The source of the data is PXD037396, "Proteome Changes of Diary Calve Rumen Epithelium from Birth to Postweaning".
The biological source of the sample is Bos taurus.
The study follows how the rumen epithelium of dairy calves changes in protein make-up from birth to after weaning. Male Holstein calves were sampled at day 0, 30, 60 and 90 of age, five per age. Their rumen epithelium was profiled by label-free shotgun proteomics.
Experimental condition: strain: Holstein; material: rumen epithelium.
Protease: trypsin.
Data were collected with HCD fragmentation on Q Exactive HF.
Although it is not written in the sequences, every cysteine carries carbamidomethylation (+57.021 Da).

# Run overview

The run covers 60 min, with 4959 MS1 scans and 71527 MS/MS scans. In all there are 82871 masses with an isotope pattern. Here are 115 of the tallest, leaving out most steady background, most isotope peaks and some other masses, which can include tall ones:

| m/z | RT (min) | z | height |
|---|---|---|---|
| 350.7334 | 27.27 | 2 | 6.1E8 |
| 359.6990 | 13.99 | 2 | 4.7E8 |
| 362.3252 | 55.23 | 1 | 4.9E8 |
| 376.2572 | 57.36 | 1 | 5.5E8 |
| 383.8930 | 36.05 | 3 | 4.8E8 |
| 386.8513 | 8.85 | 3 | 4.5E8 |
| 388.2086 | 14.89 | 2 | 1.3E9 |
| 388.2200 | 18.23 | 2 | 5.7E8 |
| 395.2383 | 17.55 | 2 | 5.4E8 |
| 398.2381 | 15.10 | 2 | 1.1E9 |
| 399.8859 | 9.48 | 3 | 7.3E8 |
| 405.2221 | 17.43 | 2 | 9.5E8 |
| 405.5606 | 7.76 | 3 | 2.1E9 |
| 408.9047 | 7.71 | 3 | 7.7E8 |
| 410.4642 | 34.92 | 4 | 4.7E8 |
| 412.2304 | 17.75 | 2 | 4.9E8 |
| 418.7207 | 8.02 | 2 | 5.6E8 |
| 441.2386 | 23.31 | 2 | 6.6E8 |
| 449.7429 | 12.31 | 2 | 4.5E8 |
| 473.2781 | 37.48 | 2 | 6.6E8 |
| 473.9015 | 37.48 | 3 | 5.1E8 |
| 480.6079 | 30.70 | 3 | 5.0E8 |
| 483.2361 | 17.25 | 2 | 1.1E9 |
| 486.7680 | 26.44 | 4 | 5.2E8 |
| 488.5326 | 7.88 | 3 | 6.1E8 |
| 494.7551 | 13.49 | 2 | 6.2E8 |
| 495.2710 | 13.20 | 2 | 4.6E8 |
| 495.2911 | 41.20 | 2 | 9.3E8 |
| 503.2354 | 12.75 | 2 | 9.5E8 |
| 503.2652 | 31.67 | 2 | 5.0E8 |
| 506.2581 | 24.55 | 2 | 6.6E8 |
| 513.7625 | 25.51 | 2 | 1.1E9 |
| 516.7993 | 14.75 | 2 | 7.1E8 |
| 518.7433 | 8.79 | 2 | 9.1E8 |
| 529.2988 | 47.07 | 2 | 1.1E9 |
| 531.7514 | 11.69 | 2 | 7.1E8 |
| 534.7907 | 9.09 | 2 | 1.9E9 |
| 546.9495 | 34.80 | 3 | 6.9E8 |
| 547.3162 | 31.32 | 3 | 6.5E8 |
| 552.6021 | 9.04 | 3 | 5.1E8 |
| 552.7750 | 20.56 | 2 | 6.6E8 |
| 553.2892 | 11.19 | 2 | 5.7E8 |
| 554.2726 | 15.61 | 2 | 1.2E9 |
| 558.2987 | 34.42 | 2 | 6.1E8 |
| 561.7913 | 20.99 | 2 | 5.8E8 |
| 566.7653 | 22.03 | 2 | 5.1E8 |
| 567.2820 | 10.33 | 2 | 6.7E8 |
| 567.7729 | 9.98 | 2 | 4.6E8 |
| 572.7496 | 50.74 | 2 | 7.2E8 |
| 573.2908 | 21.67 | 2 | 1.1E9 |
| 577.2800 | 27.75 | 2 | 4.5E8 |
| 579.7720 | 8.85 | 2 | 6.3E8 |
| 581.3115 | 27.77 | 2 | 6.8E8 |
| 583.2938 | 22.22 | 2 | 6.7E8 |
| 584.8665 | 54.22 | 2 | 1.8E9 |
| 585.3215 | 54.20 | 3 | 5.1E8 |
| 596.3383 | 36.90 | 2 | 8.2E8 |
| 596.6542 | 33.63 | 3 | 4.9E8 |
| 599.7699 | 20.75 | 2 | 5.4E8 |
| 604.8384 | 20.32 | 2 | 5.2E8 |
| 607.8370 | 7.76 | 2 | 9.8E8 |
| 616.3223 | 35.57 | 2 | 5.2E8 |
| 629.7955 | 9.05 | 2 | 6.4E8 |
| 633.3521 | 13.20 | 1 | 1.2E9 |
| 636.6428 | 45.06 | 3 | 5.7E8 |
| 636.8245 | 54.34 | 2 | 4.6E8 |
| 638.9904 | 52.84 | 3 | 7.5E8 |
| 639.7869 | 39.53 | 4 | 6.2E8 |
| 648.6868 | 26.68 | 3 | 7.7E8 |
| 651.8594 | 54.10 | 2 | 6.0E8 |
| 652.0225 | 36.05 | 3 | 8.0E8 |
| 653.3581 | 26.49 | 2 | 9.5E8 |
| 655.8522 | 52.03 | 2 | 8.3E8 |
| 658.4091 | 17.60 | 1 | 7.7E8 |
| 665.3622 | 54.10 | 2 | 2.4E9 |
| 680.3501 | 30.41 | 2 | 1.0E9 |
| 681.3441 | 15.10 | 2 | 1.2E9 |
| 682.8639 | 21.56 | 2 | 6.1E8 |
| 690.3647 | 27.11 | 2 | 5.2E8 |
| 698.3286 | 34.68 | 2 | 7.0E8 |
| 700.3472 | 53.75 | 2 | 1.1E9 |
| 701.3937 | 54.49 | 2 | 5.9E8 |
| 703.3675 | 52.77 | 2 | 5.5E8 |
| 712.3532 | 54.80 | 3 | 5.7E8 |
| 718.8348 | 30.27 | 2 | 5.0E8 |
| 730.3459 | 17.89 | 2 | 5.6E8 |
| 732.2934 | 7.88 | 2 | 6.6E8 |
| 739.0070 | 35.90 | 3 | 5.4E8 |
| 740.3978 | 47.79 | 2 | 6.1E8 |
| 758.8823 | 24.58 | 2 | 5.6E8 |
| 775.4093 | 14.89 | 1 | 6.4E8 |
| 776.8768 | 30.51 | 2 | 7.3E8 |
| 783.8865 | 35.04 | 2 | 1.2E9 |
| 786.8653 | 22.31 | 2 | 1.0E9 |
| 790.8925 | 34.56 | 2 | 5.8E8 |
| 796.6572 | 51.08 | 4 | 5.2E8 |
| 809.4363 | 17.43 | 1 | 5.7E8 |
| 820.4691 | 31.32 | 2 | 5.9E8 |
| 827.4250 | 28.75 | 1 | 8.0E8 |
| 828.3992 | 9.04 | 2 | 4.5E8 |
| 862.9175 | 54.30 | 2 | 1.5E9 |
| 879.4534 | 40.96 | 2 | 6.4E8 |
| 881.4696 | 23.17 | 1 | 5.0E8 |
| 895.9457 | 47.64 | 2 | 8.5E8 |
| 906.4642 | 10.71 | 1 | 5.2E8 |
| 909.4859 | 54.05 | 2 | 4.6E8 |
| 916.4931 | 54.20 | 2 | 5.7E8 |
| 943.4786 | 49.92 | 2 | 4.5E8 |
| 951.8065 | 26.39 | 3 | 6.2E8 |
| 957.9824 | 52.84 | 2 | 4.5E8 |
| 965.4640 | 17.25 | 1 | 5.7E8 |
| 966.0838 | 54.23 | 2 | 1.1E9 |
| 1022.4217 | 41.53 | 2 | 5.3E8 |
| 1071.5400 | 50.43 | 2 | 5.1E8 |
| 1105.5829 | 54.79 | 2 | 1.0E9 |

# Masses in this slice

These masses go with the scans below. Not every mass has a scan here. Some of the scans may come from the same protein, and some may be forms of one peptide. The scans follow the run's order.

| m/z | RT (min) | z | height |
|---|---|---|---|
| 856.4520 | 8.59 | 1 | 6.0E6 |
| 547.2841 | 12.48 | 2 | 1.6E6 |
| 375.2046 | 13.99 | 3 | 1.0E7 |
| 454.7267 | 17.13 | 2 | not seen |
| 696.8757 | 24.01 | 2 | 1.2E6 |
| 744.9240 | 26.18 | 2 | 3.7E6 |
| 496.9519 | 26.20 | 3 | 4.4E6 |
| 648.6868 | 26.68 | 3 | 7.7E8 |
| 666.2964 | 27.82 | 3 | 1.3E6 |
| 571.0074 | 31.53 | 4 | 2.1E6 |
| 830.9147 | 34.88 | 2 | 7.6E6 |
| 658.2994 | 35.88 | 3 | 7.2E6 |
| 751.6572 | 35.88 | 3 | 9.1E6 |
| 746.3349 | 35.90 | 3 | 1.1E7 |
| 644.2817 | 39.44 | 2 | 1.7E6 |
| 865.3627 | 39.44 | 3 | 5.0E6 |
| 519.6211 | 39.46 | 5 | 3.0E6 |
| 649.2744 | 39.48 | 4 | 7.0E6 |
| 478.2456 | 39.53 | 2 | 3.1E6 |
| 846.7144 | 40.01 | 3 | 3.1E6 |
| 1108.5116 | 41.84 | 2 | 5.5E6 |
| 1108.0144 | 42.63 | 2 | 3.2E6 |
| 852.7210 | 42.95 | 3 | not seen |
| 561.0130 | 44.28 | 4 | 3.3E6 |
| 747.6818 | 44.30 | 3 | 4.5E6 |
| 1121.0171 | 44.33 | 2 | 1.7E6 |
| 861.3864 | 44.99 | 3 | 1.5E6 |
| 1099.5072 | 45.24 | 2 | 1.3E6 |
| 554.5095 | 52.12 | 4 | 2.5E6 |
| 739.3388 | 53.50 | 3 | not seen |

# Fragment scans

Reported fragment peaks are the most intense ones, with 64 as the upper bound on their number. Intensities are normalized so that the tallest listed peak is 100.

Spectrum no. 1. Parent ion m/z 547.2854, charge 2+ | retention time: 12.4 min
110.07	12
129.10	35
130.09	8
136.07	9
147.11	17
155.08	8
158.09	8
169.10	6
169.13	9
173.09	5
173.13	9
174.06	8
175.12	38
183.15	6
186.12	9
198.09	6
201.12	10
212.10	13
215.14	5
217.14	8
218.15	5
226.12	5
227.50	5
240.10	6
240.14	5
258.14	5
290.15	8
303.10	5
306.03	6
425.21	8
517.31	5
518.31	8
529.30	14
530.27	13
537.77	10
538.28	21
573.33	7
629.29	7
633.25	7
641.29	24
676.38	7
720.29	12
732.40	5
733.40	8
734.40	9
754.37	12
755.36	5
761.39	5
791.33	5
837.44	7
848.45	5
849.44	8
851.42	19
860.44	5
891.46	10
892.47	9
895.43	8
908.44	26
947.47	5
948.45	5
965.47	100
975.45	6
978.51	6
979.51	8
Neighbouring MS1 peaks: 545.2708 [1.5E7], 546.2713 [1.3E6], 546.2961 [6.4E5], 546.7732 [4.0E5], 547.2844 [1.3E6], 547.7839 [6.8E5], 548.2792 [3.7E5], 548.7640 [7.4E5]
ID: KGGPLSESYR (0.99)
Ion assignments:
y(9): 965.47
y(1): 175.12
y(8): 908.44
y(5): 641.29
precursor-H2O(2+): 538.28
y(7): 851.42
internal-GGP: 212.10
y(6): 754.37
internal-LS: 201.12
b(2): 186.12
imm. Y: 136.07
internal-LS-CO: 173.13
internal-GP: 155.08
y(1)-NH3: 158.09
y(3): 425.21
b(2)-NH3: 169.10
b(3)-NH3: 226.12
y(9)-NH3: 948.45

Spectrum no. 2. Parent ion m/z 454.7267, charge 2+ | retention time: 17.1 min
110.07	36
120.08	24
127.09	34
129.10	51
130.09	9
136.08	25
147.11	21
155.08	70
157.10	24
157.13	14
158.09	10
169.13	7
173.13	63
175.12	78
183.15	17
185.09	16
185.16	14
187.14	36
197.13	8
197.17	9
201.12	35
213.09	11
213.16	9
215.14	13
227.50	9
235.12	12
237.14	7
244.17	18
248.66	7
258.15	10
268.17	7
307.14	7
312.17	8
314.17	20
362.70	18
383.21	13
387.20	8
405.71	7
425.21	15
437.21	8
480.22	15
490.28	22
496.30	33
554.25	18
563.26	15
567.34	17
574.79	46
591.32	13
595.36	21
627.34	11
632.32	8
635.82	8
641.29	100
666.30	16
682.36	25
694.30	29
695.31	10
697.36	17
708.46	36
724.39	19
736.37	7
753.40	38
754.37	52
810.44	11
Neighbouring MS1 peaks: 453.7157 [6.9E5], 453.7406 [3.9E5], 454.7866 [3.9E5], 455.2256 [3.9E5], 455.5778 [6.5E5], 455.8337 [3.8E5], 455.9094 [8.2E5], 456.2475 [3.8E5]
Compared with scan 1, this peptide measures about 185.12 Da lighter. The peaks in common include that scan's y(1), y(3), y(5) and y(6).
ID: GPLSESYR (0.98)
Ion assignments:
y(5): 641.29
y(1): 175.12
b(2): 155.08
y(6): 754.37
a(2): 127.09
imm. Y: 136.08
y(4): 554.25
y(3): 425.21
y(1)-NH3: 158.09
b(3): 268.17
y(6)-H2O: 736.37

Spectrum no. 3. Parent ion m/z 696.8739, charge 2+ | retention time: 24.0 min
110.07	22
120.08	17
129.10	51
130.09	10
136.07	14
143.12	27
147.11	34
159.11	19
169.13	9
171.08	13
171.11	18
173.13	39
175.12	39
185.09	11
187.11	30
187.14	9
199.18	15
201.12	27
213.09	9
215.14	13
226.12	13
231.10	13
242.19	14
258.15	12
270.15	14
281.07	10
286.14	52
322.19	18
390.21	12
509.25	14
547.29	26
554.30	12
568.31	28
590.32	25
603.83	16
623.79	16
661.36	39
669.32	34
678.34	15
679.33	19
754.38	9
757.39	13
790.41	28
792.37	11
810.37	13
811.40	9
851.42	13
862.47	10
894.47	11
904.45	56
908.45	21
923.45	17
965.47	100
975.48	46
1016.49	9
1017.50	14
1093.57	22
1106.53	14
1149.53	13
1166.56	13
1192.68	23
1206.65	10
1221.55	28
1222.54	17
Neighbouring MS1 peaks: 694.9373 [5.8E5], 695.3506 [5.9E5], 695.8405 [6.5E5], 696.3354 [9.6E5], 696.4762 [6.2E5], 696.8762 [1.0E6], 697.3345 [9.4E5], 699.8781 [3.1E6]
Relative to scan 1, this peptide measures about 299.18 Da heavier. The peaks in common include scan 1's y(1), y(6), y(7), y(8) and y(9).
ID: SVLKGGPLSESYR (0.99)
Ion assignments:
y(9): 965.47
y(1): 175.12
b(2): 187.11
y(10)(2+): 547.29
y(10): 1093.57
y(8): 908.45
a(2): 159.11
y(11)(2+): 603.83
imm. Y: 136.07
y(7): 851.42
y(11): 1206.65
y(6): 754.38
Another precursor seems to contribute: AVDMANEASLSGAR [z=2] - b(2) 171.11, b(3) 286.14, y(6) 590.32, y(7) 661.36, y(8) 790.41, y(9) 904.45, y(11) 1106.53, y(12) 1221.55

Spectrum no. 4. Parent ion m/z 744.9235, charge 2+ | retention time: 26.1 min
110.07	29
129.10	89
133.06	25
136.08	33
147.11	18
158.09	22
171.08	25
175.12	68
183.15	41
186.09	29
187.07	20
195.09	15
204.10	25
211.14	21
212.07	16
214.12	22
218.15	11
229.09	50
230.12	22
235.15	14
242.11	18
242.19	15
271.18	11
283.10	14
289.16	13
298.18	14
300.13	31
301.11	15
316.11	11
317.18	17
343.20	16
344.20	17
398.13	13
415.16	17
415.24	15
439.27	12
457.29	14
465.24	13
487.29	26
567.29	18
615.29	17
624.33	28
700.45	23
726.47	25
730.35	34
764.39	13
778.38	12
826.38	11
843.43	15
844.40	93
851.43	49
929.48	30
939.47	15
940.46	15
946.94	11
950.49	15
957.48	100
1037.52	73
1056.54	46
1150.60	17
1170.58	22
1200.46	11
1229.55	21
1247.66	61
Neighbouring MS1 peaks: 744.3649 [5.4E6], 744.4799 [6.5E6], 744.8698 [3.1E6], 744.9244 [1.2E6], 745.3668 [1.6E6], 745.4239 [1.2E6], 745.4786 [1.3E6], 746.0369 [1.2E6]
ID: LKPLSVSYNPATAK (0.99)
Ion assignments:
y(1)-H2O: 129.10
y(10): 1037.52
y(12): 1247.66
y(8): 851.43
imm. Y: 136.08
y(12)(2+): 624.33
y(5): 487.29
y(11)-NH3(2+): 567.29
y(1): 147.11
y(11): 1150.60
b(2): 242.19
y(9): 950.49
internal-PLS: 298.18
y(7): 764.39
y(2): 218.15

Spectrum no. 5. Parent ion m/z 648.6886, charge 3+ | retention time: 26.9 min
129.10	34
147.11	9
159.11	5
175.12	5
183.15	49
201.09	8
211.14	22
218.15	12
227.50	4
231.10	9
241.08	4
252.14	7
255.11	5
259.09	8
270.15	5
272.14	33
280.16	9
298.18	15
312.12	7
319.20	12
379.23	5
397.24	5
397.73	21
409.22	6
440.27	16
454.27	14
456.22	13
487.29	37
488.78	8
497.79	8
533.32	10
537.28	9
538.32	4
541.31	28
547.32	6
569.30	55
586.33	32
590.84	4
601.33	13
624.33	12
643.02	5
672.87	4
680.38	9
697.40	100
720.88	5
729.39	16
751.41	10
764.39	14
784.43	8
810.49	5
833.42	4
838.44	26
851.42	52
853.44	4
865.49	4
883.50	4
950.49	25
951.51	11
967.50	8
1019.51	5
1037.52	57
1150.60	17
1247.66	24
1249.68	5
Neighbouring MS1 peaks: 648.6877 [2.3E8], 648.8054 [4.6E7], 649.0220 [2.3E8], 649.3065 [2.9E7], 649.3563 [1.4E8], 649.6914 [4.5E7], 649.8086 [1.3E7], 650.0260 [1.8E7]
Relative to scan 4, the neutral mass is about 455.21 Da heavier. Recurring here: that scan's y(5), y(7), y(8), y(9), y(10), y(11), y(12) and y(12)(2+). Moved by the same mass: that scan's b(2) to 697.40 (b(6) here).
ID: RDPSLKPLSVSYNPATAK (0.99)
Ion assignments:
b(6): 697.40
y(10): 1037.52
b(5): 569.30
y(8): 851.42
internal-PL-CO: 183.15
y(5): 487.29
y(1)-H2O: 129.10
b(2): 272.14
a(5): 541.31
y(9): 950.49
y(12): 1247.66
internal-PL: 211.14
b(7)(2+): 397.73
y(11): 1150.60
b(13)(2+): 729.39
internal-PSL: 298.18
b(8)(2+): 454.27
y(7): 764.39
b(4): 456.22
y(6): 601.33
y(3): 319.20
y(2): 218.15
y(12)(2+): 624.33
y(1): 147.11
b(6)-NH3: 680.38
internal-PSL-H2O: 280.16
b(9)-H2O(2+): 488.78
b(9)(2+): 497.79
b(10)(2+): 547.32
y(10)-H2O: 1019.51
b(2)-NH3: 255.11
internal-PLSV: 397.24
b(11)(2+): 590.84
b(10)-H2O(2+): 538.32
y(8)-H2O: 833.42
Another precursor seems to contribute: EEAESTLQSFR [z=2] - y(1) 175.12, b(2) 259.09, y(3) 409.22, y(4) 537.28, y(6) 751.41, y(7) 838.44

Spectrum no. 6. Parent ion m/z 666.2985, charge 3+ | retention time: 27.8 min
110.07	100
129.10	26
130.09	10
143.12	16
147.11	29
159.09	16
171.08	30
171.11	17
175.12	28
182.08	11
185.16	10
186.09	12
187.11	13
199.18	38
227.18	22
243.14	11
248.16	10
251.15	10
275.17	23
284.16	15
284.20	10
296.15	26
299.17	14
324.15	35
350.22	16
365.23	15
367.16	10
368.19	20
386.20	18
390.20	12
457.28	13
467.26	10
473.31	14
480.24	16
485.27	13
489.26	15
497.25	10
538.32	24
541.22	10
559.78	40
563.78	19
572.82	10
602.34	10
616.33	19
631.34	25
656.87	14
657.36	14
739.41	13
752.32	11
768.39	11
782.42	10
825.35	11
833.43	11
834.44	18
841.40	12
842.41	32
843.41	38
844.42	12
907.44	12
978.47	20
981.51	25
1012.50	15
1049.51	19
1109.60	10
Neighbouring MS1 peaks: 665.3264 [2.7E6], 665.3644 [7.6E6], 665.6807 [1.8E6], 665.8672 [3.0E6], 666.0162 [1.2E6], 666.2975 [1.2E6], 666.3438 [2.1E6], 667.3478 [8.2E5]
ID: HWGITDDCGSEHLVDGAK (0.99)
Ion assignments:
imm. H: 110.07
b(2): 324.15
y(1): 147.11
a(2): 296.15
y(1)-H2O: 129.10
y(3): 275.17
internal-HLV: 350.22
imm. W: 159.09
y(5): 489.26
y(10): 1012.50
y(7): 739.41
y(4): 390.20
b(3)-H2O(2+): 182.08
b(7): 825.35
y(14)(2+): 752.32
y(6): 602.34
y(1)-NH3: 130.09

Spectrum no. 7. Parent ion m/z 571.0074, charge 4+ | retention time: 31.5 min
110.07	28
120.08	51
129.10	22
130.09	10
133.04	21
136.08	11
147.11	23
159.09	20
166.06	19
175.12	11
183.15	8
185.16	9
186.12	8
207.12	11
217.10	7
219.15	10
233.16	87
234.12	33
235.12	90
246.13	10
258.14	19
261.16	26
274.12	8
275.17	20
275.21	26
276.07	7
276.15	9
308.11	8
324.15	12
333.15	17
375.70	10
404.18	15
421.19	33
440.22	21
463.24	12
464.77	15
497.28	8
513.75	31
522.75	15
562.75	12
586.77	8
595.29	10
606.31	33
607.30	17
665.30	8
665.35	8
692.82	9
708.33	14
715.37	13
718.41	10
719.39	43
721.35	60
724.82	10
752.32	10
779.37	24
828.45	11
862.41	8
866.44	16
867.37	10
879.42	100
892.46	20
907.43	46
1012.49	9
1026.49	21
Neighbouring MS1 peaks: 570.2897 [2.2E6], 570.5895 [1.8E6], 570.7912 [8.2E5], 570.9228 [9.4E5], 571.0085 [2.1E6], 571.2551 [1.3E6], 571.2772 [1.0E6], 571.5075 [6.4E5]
Against scan 6, this peptide measures about 284.13 Da heavier. Recurring here: scan 6's y(1), y(3), y(10) and y(14)(2+).
ID: HFHWGITDDCGSEHLVDGAK (0.90)
Ion assignments:
b(7): 879.42
imm. F: 120.08
imm. H: 110.07
y(1): 147.11
y(1)-H2O: 129.10
imm. C(cam): 133.04
b(7)(2+): 440.22
y(3): 275.17
imm. W: 159.09
y(3)-NH3: 258.14
b(5)(2+): 333.15
b(3)-H2O: 404.18
b(5)-H2O(2+): 324.15
y(1)-NH3: 130.09
y(14)(2+): 752.32
y(10): 1012.49
y(11)(2+): 586.77
b(5): 665.30

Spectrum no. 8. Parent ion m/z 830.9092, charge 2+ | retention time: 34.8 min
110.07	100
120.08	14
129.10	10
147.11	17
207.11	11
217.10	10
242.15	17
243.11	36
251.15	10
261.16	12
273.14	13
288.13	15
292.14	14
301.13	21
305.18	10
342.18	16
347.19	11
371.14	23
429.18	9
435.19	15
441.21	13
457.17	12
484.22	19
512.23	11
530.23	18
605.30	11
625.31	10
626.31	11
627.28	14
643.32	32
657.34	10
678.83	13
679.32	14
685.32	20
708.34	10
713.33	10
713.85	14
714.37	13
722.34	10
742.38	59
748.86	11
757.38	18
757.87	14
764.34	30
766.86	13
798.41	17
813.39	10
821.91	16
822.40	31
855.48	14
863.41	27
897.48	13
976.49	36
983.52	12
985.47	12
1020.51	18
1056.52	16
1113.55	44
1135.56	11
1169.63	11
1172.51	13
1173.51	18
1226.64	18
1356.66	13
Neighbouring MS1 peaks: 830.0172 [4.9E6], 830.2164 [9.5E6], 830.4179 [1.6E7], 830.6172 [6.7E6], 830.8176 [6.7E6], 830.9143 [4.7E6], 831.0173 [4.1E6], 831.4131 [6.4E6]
ID: no confident match

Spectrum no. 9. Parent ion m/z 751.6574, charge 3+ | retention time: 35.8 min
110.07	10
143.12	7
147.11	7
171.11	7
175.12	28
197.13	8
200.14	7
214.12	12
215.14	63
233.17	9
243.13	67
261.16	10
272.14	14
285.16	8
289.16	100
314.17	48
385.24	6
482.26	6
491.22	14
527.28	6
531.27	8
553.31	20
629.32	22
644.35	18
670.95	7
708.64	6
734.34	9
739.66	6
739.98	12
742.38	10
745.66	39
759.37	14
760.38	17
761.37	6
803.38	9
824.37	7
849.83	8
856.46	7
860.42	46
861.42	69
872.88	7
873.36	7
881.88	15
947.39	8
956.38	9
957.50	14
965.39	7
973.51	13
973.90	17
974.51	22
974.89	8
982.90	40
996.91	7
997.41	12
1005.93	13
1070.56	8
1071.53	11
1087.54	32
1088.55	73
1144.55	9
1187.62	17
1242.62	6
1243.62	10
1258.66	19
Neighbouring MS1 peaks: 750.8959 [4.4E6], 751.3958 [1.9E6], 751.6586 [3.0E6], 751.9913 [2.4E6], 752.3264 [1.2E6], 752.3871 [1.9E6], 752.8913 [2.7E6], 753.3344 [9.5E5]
ID: EIVNVGHSFHVNFEDSDNR with a calcium ion in place of two protons (+37.947 Da); the site is not settled (0.40)
Ion assignments:
y(2): 289.16
b(2): 243.13
a(2): 215.14
b(17)(2+): 982.90
precursor-H2O(3+): 745.66
y(1): 175.12
b(17)-H2O(2+): 973.90
b(15)(2+): 881.88
y(2)-NH3: 272.14
y(4): 491.22
y(17)(2+): 1005.93
internal-VN: 214.12
y(17)-NH3(2+): 997.41
imm. H: 110.07
y(16)(2+): 956.38
y(16)-H2O(2+): 947.39
y(14)(2+): 849.83
b(15)-NH3(2+): 873.36
y(17)(3+): 670.95
b(15)-H2O(2+): 872.88
y(17)-H2O(2+): 996.91
b(14)(2+): 824.37

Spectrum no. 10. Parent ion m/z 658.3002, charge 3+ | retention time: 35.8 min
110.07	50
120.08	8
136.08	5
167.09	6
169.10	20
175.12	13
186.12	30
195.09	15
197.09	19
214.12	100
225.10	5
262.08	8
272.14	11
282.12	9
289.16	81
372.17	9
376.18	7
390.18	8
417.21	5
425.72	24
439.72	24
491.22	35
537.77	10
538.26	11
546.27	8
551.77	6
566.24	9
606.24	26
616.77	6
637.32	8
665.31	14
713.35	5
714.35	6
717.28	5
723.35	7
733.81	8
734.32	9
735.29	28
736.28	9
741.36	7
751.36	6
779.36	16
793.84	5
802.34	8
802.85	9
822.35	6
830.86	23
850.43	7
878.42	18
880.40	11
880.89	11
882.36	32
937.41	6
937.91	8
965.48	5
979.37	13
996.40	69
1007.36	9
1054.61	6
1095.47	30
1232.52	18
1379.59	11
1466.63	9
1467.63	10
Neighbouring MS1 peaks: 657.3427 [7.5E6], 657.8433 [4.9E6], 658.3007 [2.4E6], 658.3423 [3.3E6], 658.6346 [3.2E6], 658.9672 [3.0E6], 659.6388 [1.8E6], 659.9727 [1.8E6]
ID: VNVGHSFHVNFEDSDNR (0.99)
Ion assignments:
b(2): 214.12
y(2): 289.16
y(8): 996.40
imm. H: 110.07
y(4): 491.22
y(7): 882.36
a(2): 186.12
y(9): 1095.47
y(6): 735.29
y(5): 606.24
b(8)(2+): 439.72
y(14)(2+): 830.86
b(2)-NH3: 197.09
b(8): 878.42
y(10): 1232.52
internal-GH: 195.09
y(1): 175.12
y(8)-NH3: 979.37
y(11): 1379.59
y(2)-NH3: 272.14
y(12) 13C: 1467.63
internal-HSF: 372.17
y(12)(2+) 13C: 734.32
y(13)(2+) 13C: 802.85
y(12): 1466.63
internal-GHS: 282.12
y(12)(2+): 733.81
imm. F: 120.08
b(10)(2+): 546.27
y(13)(2+): 802.34
y(16)(2+) 13C: 937.91
b(7): 741.36
a(8): 850.43
b(7)-H2O: 723.35
y(10)(2+): 616.77
internal-GH-CO: 167.09
y(16)(2+): 937.41
y(14)-NH3(2+): 822.35
y(6)-H2O: 717.28
internal-HS: 225.10

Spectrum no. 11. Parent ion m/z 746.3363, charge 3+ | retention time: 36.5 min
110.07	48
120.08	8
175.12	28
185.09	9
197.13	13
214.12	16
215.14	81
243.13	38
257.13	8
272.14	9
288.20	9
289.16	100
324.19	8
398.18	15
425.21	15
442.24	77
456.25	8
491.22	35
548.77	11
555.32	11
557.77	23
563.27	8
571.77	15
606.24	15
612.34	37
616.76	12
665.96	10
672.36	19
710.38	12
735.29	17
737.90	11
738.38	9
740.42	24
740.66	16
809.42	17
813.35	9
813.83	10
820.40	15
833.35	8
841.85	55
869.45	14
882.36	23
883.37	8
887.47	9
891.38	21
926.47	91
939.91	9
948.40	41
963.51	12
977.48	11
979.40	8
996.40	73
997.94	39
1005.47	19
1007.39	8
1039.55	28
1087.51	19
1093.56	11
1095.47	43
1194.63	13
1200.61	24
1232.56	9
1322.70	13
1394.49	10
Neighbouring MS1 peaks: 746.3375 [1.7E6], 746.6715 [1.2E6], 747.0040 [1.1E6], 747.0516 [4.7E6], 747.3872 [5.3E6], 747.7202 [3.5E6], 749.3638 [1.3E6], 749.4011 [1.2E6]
ID: not identified

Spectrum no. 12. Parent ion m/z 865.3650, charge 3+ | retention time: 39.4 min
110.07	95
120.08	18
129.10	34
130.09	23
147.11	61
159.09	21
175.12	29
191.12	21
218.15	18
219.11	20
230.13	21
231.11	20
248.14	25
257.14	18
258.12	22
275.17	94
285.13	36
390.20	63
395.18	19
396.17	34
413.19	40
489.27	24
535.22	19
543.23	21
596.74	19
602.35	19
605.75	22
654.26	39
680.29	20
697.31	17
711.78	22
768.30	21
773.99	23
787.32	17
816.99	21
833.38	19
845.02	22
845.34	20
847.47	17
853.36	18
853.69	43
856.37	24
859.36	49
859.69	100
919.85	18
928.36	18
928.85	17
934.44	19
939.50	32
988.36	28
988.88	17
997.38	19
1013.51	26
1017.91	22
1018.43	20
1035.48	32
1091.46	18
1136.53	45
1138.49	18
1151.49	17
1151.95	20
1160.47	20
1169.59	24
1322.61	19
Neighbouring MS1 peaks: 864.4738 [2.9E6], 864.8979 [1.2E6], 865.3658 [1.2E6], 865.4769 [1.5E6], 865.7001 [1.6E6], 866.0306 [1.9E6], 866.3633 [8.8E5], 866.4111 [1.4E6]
Relative to scan 6, this peptide measures about 597.20 Da heavier. Shared peaks include scan 6's y(1), y(3), y(4), y(5) and y(6).
ID: QFHFHWGITDDCGSEHLVDGAK, carrying a calcium ion in place of two protons (+37.947 Da) at an undetermined site (0.90)
Ion assignments:
precursor-NH3(3+): 859.69
imm. H: 110.07
y(3): 275.17
y(4): 390.20
y(1): 147.11
precursor-H2O(3+): 859.36
b(9)-H2O: 1136.53
b(3): 413.19
b(10)(2+): 654.26
internal-FH: 285.13
b(3)-NH3: 396.17
y(1)-H2O: 129.10
b(8)-H2O: 1035.48
b(16)-NH3(2+): 988.36
a(2): 248.14
y(5): 489.27
y(1)-NH3: 130.09
y(18)(2+): 1017.91
b(11)(2+): 711.78
b(2)-H2O: 258.12
imm. W: 159.09
b(4)-NH3: 543.23
b(19)(2+): 1160.47
b(5)-NH3: 680.29
b(19)-NH3(2+): 1151.95
y(6): 602.35
b(3)-H2O: 395.18
internal-FH-CO: 257.14
y(2): 218.15
b(15)(2+): 928.36
b(15)-NH3(2+): 919.85
imm. F: 120.08
y(19)(2+): 1091.46
y(20)-NH3(2+): 1151.49

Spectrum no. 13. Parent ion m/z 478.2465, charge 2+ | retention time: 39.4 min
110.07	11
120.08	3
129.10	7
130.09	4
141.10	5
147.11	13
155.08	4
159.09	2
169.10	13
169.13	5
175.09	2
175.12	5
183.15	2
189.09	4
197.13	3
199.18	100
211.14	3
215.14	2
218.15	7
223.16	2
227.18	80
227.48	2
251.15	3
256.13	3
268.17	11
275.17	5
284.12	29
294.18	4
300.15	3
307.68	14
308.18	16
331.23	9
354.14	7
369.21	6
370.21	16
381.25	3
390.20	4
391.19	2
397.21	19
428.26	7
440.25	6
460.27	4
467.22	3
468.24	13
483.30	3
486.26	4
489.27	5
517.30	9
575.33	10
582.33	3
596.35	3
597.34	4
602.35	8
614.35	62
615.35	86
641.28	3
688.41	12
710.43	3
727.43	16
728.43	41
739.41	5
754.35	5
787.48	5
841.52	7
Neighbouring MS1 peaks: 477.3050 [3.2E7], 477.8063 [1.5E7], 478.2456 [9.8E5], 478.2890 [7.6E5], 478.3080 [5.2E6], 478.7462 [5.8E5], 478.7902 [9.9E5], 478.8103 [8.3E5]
Compared with scan 6, this peptide measures about 1041.40 Da lighter. Shared peaks include that scan's y(1), y(3), y(4), y(5), y(6) and y(7).
ID: SEHLVDGAK (0.90)
Ion assignments:
y(7)(2+): 370.21
y(1): 147.11
imm. H: 110.07
y(6): 602.35
y(1)-H2O: 129.10
y(2): 218.15
b(3): 354.14
y(5): 489.27
y(3): 275.17
y(7): 739.41
y(1)-NH3: 130.09
a(2): 189.09
y(4): 390.20
b(4): 467.22

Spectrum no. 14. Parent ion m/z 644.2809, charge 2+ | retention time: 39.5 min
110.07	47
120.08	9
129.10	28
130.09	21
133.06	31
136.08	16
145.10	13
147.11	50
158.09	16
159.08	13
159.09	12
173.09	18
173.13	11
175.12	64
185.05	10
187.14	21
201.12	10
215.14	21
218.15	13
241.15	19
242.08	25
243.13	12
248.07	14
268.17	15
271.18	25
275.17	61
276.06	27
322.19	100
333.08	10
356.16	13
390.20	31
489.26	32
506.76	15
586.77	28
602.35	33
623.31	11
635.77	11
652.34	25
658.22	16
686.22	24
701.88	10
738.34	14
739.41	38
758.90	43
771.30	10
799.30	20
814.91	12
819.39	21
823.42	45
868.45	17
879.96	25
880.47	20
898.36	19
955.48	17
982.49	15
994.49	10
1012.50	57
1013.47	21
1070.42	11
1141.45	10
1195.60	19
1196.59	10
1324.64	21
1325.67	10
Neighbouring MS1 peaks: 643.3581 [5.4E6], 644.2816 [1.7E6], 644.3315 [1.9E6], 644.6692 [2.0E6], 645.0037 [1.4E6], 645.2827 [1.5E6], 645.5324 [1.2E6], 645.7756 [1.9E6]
Against scan 13, the neutral mass is about 332.07 Da heavier. Shared peaks include scan 13's y(1), y(2), y(3), y(4), y(5), y(6) and y(7). Shifted by that mass: that scan's b(3) to 686.22 (b(6) here), b(4) to 799.30 (b(7) here).
ID: DCGSEHLVDGAK (0.99)
Ion assignments:
y(3): 275.17
y(10): 1012.50
y(1): 147.11
imm. H: 110.07
y(7): 739.41
y(6): 602.35
y(5): 489.26
y(4): 390.20
y(1)-H2O: 129.10
y(11)(2+): 586.77
b(2): 276.06
b(6): 686.22
y(1)-NH3: 130.09
b(7): 799.30
b(8): 898.36
y(9): 955.48
y(8): 868.45
a(6): 658.22
y(10)(2+): 506.76
a(2): 248.07
y(2): 218.15
b(10): 1070.42
precursor-NH3(2+): 635.77
b(11): 1141.45
y(2)-NH3: 201.12
b(3): 333.08
y(10)-H2O: 994.49

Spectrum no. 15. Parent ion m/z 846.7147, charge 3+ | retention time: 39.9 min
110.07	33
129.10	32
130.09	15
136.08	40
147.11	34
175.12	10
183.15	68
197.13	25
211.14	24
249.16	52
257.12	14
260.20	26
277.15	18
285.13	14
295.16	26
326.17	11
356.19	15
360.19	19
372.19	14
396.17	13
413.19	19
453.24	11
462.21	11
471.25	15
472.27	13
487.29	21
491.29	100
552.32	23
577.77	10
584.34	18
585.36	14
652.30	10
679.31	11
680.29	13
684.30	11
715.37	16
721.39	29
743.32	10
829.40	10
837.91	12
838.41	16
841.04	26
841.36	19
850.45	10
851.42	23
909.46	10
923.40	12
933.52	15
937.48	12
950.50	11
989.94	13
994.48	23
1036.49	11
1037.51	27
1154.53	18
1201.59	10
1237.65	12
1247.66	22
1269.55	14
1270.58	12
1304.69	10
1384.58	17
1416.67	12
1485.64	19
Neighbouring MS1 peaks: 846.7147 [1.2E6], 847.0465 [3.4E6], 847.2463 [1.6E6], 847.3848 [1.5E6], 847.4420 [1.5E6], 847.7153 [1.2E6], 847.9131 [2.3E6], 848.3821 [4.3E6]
Compared with scan 12, the neutral mass is about 55.95 Da lighter. Shared peaks include scan 12's b(3) and y(1). Moved by the same mass, divided by the ion's charge: scan 12's y(18)(2+) to 989.94.
ID: QFHFHWGITDDCGSEHLVD(-18.01)GAK (0.85)
Ion assignments:
y(1): 147.11
imm. H: 110.07
y(1)-H2O: 129.10
y(7): 721.39
precursor-NH3(3+): 841.04
y(10): 994.48
b(3): 413.19
y(14): 1485.64
b(9): 1154.53
y(6): 584.34
b(11): 1384.58
y(1)-NH3: 130.09
y(5): 471.25
y(4): 372.19
b(10): 1269.55
b(5)-NH3: 680.29
y(18)(2+): 989.94
b(3)-NH3: 396.17
b(7)-NH3: 923.40
y(9): 937.48
b(11)-NH3(2+): 684.30
y(5)-H2O: 453.24
b(8)-NH3: 1036.49
b(5)-H2O: 679.31
b(7)-NH3(2+): 462.21
y(11)(2+): 577.77
y(14)(2+): 743.32
y(8): 850.45

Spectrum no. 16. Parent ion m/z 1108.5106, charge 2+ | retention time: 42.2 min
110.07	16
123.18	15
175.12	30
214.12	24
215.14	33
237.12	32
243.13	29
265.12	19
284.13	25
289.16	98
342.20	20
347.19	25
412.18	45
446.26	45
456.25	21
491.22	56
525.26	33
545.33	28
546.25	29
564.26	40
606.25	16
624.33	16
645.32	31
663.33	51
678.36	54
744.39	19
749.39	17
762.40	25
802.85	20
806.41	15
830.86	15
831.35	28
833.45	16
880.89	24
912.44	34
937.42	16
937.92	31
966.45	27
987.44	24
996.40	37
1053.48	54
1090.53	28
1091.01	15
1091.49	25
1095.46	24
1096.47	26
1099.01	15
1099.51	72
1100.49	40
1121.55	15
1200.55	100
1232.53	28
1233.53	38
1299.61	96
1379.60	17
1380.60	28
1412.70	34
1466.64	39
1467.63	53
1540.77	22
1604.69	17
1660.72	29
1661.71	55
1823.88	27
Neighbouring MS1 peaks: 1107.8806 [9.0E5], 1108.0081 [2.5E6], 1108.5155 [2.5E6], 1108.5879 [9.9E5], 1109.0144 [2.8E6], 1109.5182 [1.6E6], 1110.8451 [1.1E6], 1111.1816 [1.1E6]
ID: unknown

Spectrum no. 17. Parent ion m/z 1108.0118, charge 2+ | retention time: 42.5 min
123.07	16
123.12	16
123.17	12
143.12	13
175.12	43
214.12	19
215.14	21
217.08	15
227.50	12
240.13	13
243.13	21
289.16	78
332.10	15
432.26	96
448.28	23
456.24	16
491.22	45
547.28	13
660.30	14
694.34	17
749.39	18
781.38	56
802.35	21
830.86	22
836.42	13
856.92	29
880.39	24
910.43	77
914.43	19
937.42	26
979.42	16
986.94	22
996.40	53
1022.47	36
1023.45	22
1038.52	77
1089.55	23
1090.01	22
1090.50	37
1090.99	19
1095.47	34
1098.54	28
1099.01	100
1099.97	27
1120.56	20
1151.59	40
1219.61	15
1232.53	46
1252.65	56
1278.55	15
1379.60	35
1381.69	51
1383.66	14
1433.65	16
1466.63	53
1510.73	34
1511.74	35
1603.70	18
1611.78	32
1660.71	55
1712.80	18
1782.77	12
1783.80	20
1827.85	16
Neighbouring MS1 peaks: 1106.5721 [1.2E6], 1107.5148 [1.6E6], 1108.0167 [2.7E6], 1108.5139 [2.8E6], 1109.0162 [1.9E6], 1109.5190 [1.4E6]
Against scan 10, the neutral mass is about 242.13 Da heavier. Recurring here: that scan's y(8), y(9), y(10), y(11), y(12), y(13)(2+), y(14)(2+) and y(16)(2+). Moved by the same mass: that scan's b(2) to 456.24 (b(4) here), b(8) to 1120.56 (b(10) here).
ID: EIVNVGHSFHVNFEDSDNR (0.99)
Ion assignments:
precursor-H2O(2+): 1099.01
y(2): 289.16
y(14): 1660.71
y(12): 1466.63
y(8): 996.40
y(10): 1232.53
y(4): 491.22
y(1): 175.12
y(11): 1379.60
y(9): 1095.47
y(16)(2+): 937.42
y(15)(2+): 880.39
y(14)(2+): 830.86
y(17)(2+): 986.94
y(13)(2+): 802.35
b(2): 243.13
a(2): 215.14
b(10): 1120.56
internal-VN: 214.12
y(13): 1603.70
b(7): 749.39
b(4): 456.24
b(11): 1219.61
b(8): 836.42

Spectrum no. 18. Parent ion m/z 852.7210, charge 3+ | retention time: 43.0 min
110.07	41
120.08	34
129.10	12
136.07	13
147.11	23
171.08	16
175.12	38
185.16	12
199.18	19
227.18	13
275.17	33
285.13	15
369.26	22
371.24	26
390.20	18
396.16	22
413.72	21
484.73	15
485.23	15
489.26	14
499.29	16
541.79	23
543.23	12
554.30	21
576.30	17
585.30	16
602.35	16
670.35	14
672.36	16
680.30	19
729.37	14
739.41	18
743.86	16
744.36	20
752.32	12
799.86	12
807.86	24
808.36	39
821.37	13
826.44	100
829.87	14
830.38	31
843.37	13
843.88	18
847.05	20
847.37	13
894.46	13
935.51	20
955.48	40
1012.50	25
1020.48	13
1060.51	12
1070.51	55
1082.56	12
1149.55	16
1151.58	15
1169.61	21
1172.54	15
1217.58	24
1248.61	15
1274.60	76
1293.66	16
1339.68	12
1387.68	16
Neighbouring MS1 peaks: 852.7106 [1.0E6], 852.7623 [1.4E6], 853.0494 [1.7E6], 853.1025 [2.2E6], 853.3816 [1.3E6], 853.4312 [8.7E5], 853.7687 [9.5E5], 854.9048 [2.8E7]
Against scan 15, the neutral mass is about 18.02 Da heavier. Recurring here: scan 15's y(1). Shifted by that mass: that scan's y(4) to 390.20, y(5) to 489.26, y(6) to 602.35, y(7) to 739.41, y(9) to 955.48.
ID: QFHFHWGITDDCGSEHLVDGAK (0.90)
Ion assignments:
imm. H: 110.07
y(9): 955.48
imm. F: 120.08
y(3): 275.17
y(10): 1012.50
y(1): 147.11
b(3)-NH3: 396.16
b(5)-NH3: 680.30
y(4): 390.20
y(7): 739.41
y(6): 602.35
y(11): 1172.54
y(5): 489.26
b(4)-NH3: 543.23
y(14)(2+): 752.32
y(15)-H2O(2+): 799.86

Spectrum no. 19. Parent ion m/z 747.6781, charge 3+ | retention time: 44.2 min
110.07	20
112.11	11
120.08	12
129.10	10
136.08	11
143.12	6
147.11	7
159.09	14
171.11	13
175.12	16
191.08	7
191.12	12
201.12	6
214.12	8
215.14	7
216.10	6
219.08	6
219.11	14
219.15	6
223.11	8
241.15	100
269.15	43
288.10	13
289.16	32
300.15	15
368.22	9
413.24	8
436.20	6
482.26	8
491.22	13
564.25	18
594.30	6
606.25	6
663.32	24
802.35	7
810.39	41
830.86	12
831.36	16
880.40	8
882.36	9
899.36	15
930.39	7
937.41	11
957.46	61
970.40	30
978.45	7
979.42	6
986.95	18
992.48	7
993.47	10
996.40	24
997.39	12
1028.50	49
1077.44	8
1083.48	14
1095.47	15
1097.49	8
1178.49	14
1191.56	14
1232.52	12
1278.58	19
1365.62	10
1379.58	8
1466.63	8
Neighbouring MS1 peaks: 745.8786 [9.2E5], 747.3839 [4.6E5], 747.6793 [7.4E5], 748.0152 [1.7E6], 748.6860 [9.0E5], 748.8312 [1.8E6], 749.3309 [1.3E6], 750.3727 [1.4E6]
Compared with scan 17, the neutral mass is about 26.00 Da heavier. Recurring here: scan 17's y(9), y(10), y(12), y(13)(2+), y(14)(2+), y(15)(2+), y(16)(2+) and y(17)(2+).
ID: (+26.02)-EIVNVGHSFHVNFEDSDNR (0.85)
Ion assignments:
a(2): 241.15
b(2): 269.15
y(2): 289.16
y(8): 996.40
imm. H: 110.07
y(17)(2+): 986.95
y(1): 175.12
y(14)(2+) 13C: 831.36
y(9): 1095.47
y(4): 491.22
y(10): 1232.52
y(14)(2+): 830.86
imm. F: 120.08
y(16)(2+): 937.41
b(3): 368.22
y(7): 882.36
y(15)(2+): 880.40
internal-VN: 214.12
b(4): 482.26
y(12): 1466.63
y(13)(2+): 802.35
b(9)-NH3: 992.48
y(5): 606.25

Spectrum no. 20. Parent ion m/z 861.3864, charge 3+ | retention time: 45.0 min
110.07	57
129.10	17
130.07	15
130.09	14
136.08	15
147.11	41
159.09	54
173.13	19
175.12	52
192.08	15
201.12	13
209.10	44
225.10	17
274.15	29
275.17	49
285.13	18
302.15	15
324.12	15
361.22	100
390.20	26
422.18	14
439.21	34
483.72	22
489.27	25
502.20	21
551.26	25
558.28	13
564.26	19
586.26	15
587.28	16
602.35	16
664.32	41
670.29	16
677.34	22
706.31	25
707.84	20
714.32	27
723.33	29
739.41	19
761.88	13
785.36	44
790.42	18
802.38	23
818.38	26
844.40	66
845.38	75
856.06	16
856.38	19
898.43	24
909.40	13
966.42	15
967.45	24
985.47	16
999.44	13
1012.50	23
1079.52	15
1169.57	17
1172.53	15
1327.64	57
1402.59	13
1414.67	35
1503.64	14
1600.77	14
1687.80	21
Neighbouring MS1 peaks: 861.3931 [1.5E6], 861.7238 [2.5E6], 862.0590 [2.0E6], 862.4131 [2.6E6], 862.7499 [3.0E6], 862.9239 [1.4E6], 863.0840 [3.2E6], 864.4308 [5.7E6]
Relative to scan 18, this peptide measures about 26.00 Da heavier. Recurring here: that scan's y(1), y(3), y(4), y(5), y(6), y(7), y(10) and y(11).
ID: (+26.02)-QFHFHWGITDDCGSEHLVDGAK (0.85)
Ion assignments:
imm. H: 110.07
imm. W: 159.09
y(3): 275.17
y(1): 147.11
b(3): 439.21
b(5): 723.33
a(2): 274.15
y(4): 390.20
y(5): 489.27
b(5)-NH3: 706.31
y(10): 1012.50
b(7)(2+): 483.72
y(7): 739.41
b(4)-NH3(2+): 285.13
y(1)-H2O: 129.10
y(6): 602.35
y(11): 1172.53
b(2): 302.15
b(7): 966.42
b(8): 1079.52
y(1)-NH3: 130.09
y(14): 1503.64
b(3)-NH3: 422.18
b(6): 909.40
y(2)-NH3: 201.12
y(13): 1402.59

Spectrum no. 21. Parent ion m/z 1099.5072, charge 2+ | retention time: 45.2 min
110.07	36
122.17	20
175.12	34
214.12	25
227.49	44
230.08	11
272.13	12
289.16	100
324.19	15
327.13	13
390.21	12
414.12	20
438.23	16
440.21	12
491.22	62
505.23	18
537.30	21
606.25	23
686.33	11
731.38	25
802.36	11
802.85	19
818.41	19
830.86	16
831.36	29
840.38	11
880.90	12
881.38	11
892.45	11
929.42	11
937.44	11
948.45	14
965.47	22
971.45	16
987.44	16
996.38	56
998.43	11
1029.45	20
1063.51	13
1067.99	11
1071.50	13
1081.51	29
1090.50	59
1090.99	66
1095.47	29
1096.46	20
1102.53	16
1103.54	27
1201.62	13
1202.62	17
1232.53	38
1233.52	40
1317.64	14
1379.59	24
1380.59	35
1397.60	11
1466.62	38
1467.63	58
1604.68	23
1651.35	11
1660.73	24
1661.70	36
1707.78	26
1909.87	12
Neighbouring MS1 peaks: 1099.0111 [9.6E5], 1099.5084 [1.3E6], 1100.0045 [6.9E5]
ID: unassigned

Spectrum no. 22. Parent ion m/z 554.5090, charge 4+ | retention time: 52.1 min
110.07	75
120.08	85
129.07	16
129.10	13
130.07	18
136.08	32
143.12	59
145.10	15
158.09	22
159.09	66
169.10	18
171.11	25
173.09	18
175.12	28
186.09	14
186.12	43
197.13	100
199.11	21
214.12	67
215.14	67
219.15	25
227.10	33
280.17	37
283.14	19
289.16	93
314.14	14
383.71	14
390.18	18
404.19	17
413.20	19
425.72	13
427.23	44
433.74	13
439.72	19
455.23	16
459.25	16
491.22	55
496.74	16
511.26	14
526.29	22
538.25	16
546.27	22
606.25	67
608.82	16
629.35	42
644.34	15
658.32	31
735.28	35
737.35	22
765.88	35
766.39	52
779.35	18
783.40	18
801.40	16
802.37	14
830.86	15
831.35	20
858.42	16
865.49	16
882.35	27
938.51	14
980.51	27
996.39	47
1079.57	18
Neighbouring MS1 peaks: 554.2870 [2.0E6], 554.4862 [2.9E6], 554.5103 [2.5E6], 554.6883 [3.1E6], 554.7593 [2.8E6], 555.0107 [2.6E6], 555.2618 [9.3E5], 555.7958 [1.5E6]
Same neutral mass as scan 17, at another charge, but 10 min later. The peaks in common include scan 17's y(1), y(2), y(4), y(8) and y(14)(2+).
ID: EIVNVGHSFHVNFEDSDNR (0.99)
Ion assignments:
y(2): 289.16
imm. F: 120.08
imm. H: 110.07
a(2): 215.14
y(5): 606.25
y(4): 491.22
y(8): 996.39
y(6): 735.28
b(12)-H2O(2+): 658.32
y(1): 175.12
y(7): 882.35
y(1)-NH3: 158.09
y(14)(2+) 13C: 831.35
y(3): 404.19
y(14)(2+): 830.86

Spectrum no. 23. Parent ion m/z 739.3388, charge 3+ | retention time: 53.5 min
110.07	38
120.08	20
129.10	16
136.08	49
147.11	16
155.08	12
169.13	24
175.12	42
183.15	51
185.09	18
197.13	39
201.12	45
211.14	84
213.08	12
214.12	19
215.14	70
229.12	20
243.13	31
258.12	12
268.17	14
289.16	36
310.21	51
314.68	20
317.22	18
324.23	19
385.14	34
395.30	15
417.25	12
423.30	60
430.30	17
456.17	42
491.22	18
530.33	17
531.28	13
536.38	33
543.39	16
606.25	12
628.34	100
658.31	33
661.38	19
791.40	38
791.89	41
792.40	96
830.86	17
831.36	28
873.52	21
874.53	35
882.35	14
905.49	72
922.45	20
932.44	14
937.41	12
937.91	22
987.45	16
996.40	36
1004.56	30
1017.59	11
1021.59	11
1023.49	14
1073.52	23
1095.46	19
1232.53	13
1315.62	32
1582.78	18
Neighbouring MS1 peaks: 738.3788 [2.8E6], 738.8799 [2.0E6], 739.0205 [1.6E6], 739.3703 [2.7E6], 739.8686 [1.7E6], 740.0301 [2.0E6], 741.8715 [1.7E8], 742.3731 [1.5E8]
Compared with scan 17, this peptide measures about 0.99 Da heavier. Recurring here: scan 17's b(2), y(1), y(2), y(4), y(8), y(9), y(10) and y(14)(2+). Moved by the same mass, divided by the ion's charge: that scan's y(16)(2+) to 937.91, y(17)(2+) to 987.45.
ID: EIVN(+0.98)VGHSFHVNFEDSDNR (0.75); EIVNVGHSFHVNFEDSDNR selected as M+1 (0.15)
Either deamidation, or the instrument picked a heavier isotope.
Ion assignments for the leading candidate:
a(2): 215.14
y(1): 175.12
imm. H: 110.07
y(8): 996.40
y(2): 289.16
b(2): 243.13
y(14)(2+) 13C: 831.36
y(16)(2+): 937.91
imm. F: 120.08
y(9): 1095.46
y(4): 491.22
y(14)(2+): 830.86
y(17)(2+): 987.45
y(7): 882.35
y(10): 1232.53
y(5): 606.25

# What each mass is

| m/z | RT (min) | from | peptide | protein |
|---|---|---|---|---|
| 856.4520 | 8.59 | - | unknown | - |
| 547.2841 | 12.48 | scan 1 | KGGPLSESYR | CA1 |
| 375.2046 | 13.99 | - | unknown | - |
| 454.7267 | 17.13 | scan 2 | GPLSESYR | CA1 |
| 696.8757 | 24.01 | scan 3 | SVLKGGPLSESYR | CA1 |
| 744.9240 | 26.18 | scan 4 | LKPLSVSYNPATAK | CA1 |
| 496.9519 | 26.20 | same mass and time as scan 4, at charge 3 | LKPLSVSYNPATAK | CA1 |
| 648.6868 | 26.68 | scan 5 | RDPSLKPLSVSYNPATAK | CA1 |
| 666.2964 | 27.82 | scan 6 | HWGITDDCGSEHLVDGAK | CA1 |
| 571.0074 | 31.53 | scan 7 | HFHWGITDDCGSEHLVDGAK | CA1 |
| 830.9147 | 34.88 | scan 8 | unknown | - |
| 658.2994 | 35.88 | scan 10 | VNVGHSFHVNFEDSDNR | CA1 |
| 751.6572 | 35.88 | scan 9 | EIVNVGHSFHVNFEDSDNR plus a calcium ion in place of two protons (+37.947 Da), site not determined (only a guess) | CA1, if the peptide is right |
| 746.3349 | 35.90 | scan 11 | unknown | - |
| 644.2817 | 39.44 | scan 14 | DCGSEHLVDGAK | CA1 |
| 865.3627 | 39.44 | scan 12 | QFHFHWGITDDCGSEHLVDGAK with a calcium ion in place of two protons (+37.947 Da); the site is not settled | CA1 |
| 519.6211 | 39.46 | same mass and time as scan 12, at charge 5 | QFHFHWGITDDCGSEHLVDGAK with a calcium ion in place of two protons (+37.947 Da) (unlocalised) | CA1 |
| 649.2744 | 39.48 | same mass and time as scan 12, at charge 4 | QFHFHWGITDDCGSEHLVDGAK and a calcium ion in place of two protons (+37.947 Da), position not fixed by the fragments | CA1 |
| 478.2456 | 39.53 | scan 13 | SEHLVDGAK | CA1 |
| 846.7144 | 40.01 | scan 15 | QFHFHWGITDDCGSEHLVD(-18.01)GAK | CA1 |
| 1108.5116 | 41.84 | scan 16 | unknown | - |
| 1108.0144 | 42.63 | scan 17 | EIVNVGHSFHVNFEDSDNR | CA1 |
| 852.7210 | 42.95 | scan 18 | QFHFHWGITDDCGSEHLVDGAK | CA1 |
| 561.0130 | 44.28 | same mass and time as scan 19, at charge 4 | (+26.02)-EIVNVGHSFHVNFEDSDNR | CA1 |
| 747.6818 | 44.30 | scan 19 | (+26.02)-EIVNVGHSFHVNFEDSDNR | CA1 |
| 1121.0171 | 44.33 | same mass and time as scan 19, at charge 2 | (+26.02)-EIVNVGHSFHVNFEDSDNR | CA1 |
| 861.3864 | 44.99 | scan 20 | (+26.02)-QFHFHWGITDDCGSEHLVDGAK | CA1 |
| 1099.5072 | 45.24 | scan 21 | unknown | - |
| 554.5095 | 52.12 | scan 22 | EIVNVGHSFHVNFEDSDNR | CA1 |
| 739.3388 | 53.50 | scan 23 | EIVN(+0.98)VGHSFHVNFEDSDNR (uncertain) | CA1 |

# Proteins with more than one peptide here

- Scans 1, 2, 3, 4, 5, 6, 7, 10, 12, 13, 14, 15, 17, 18, 19, 20, 22 and 23: 12 peptides of Carbonic anhydrase 1 (CA1, Q1LZA1). These scans cover residues 41-90 and 93-114 of its 261 residues. Scan 9 may belong here too.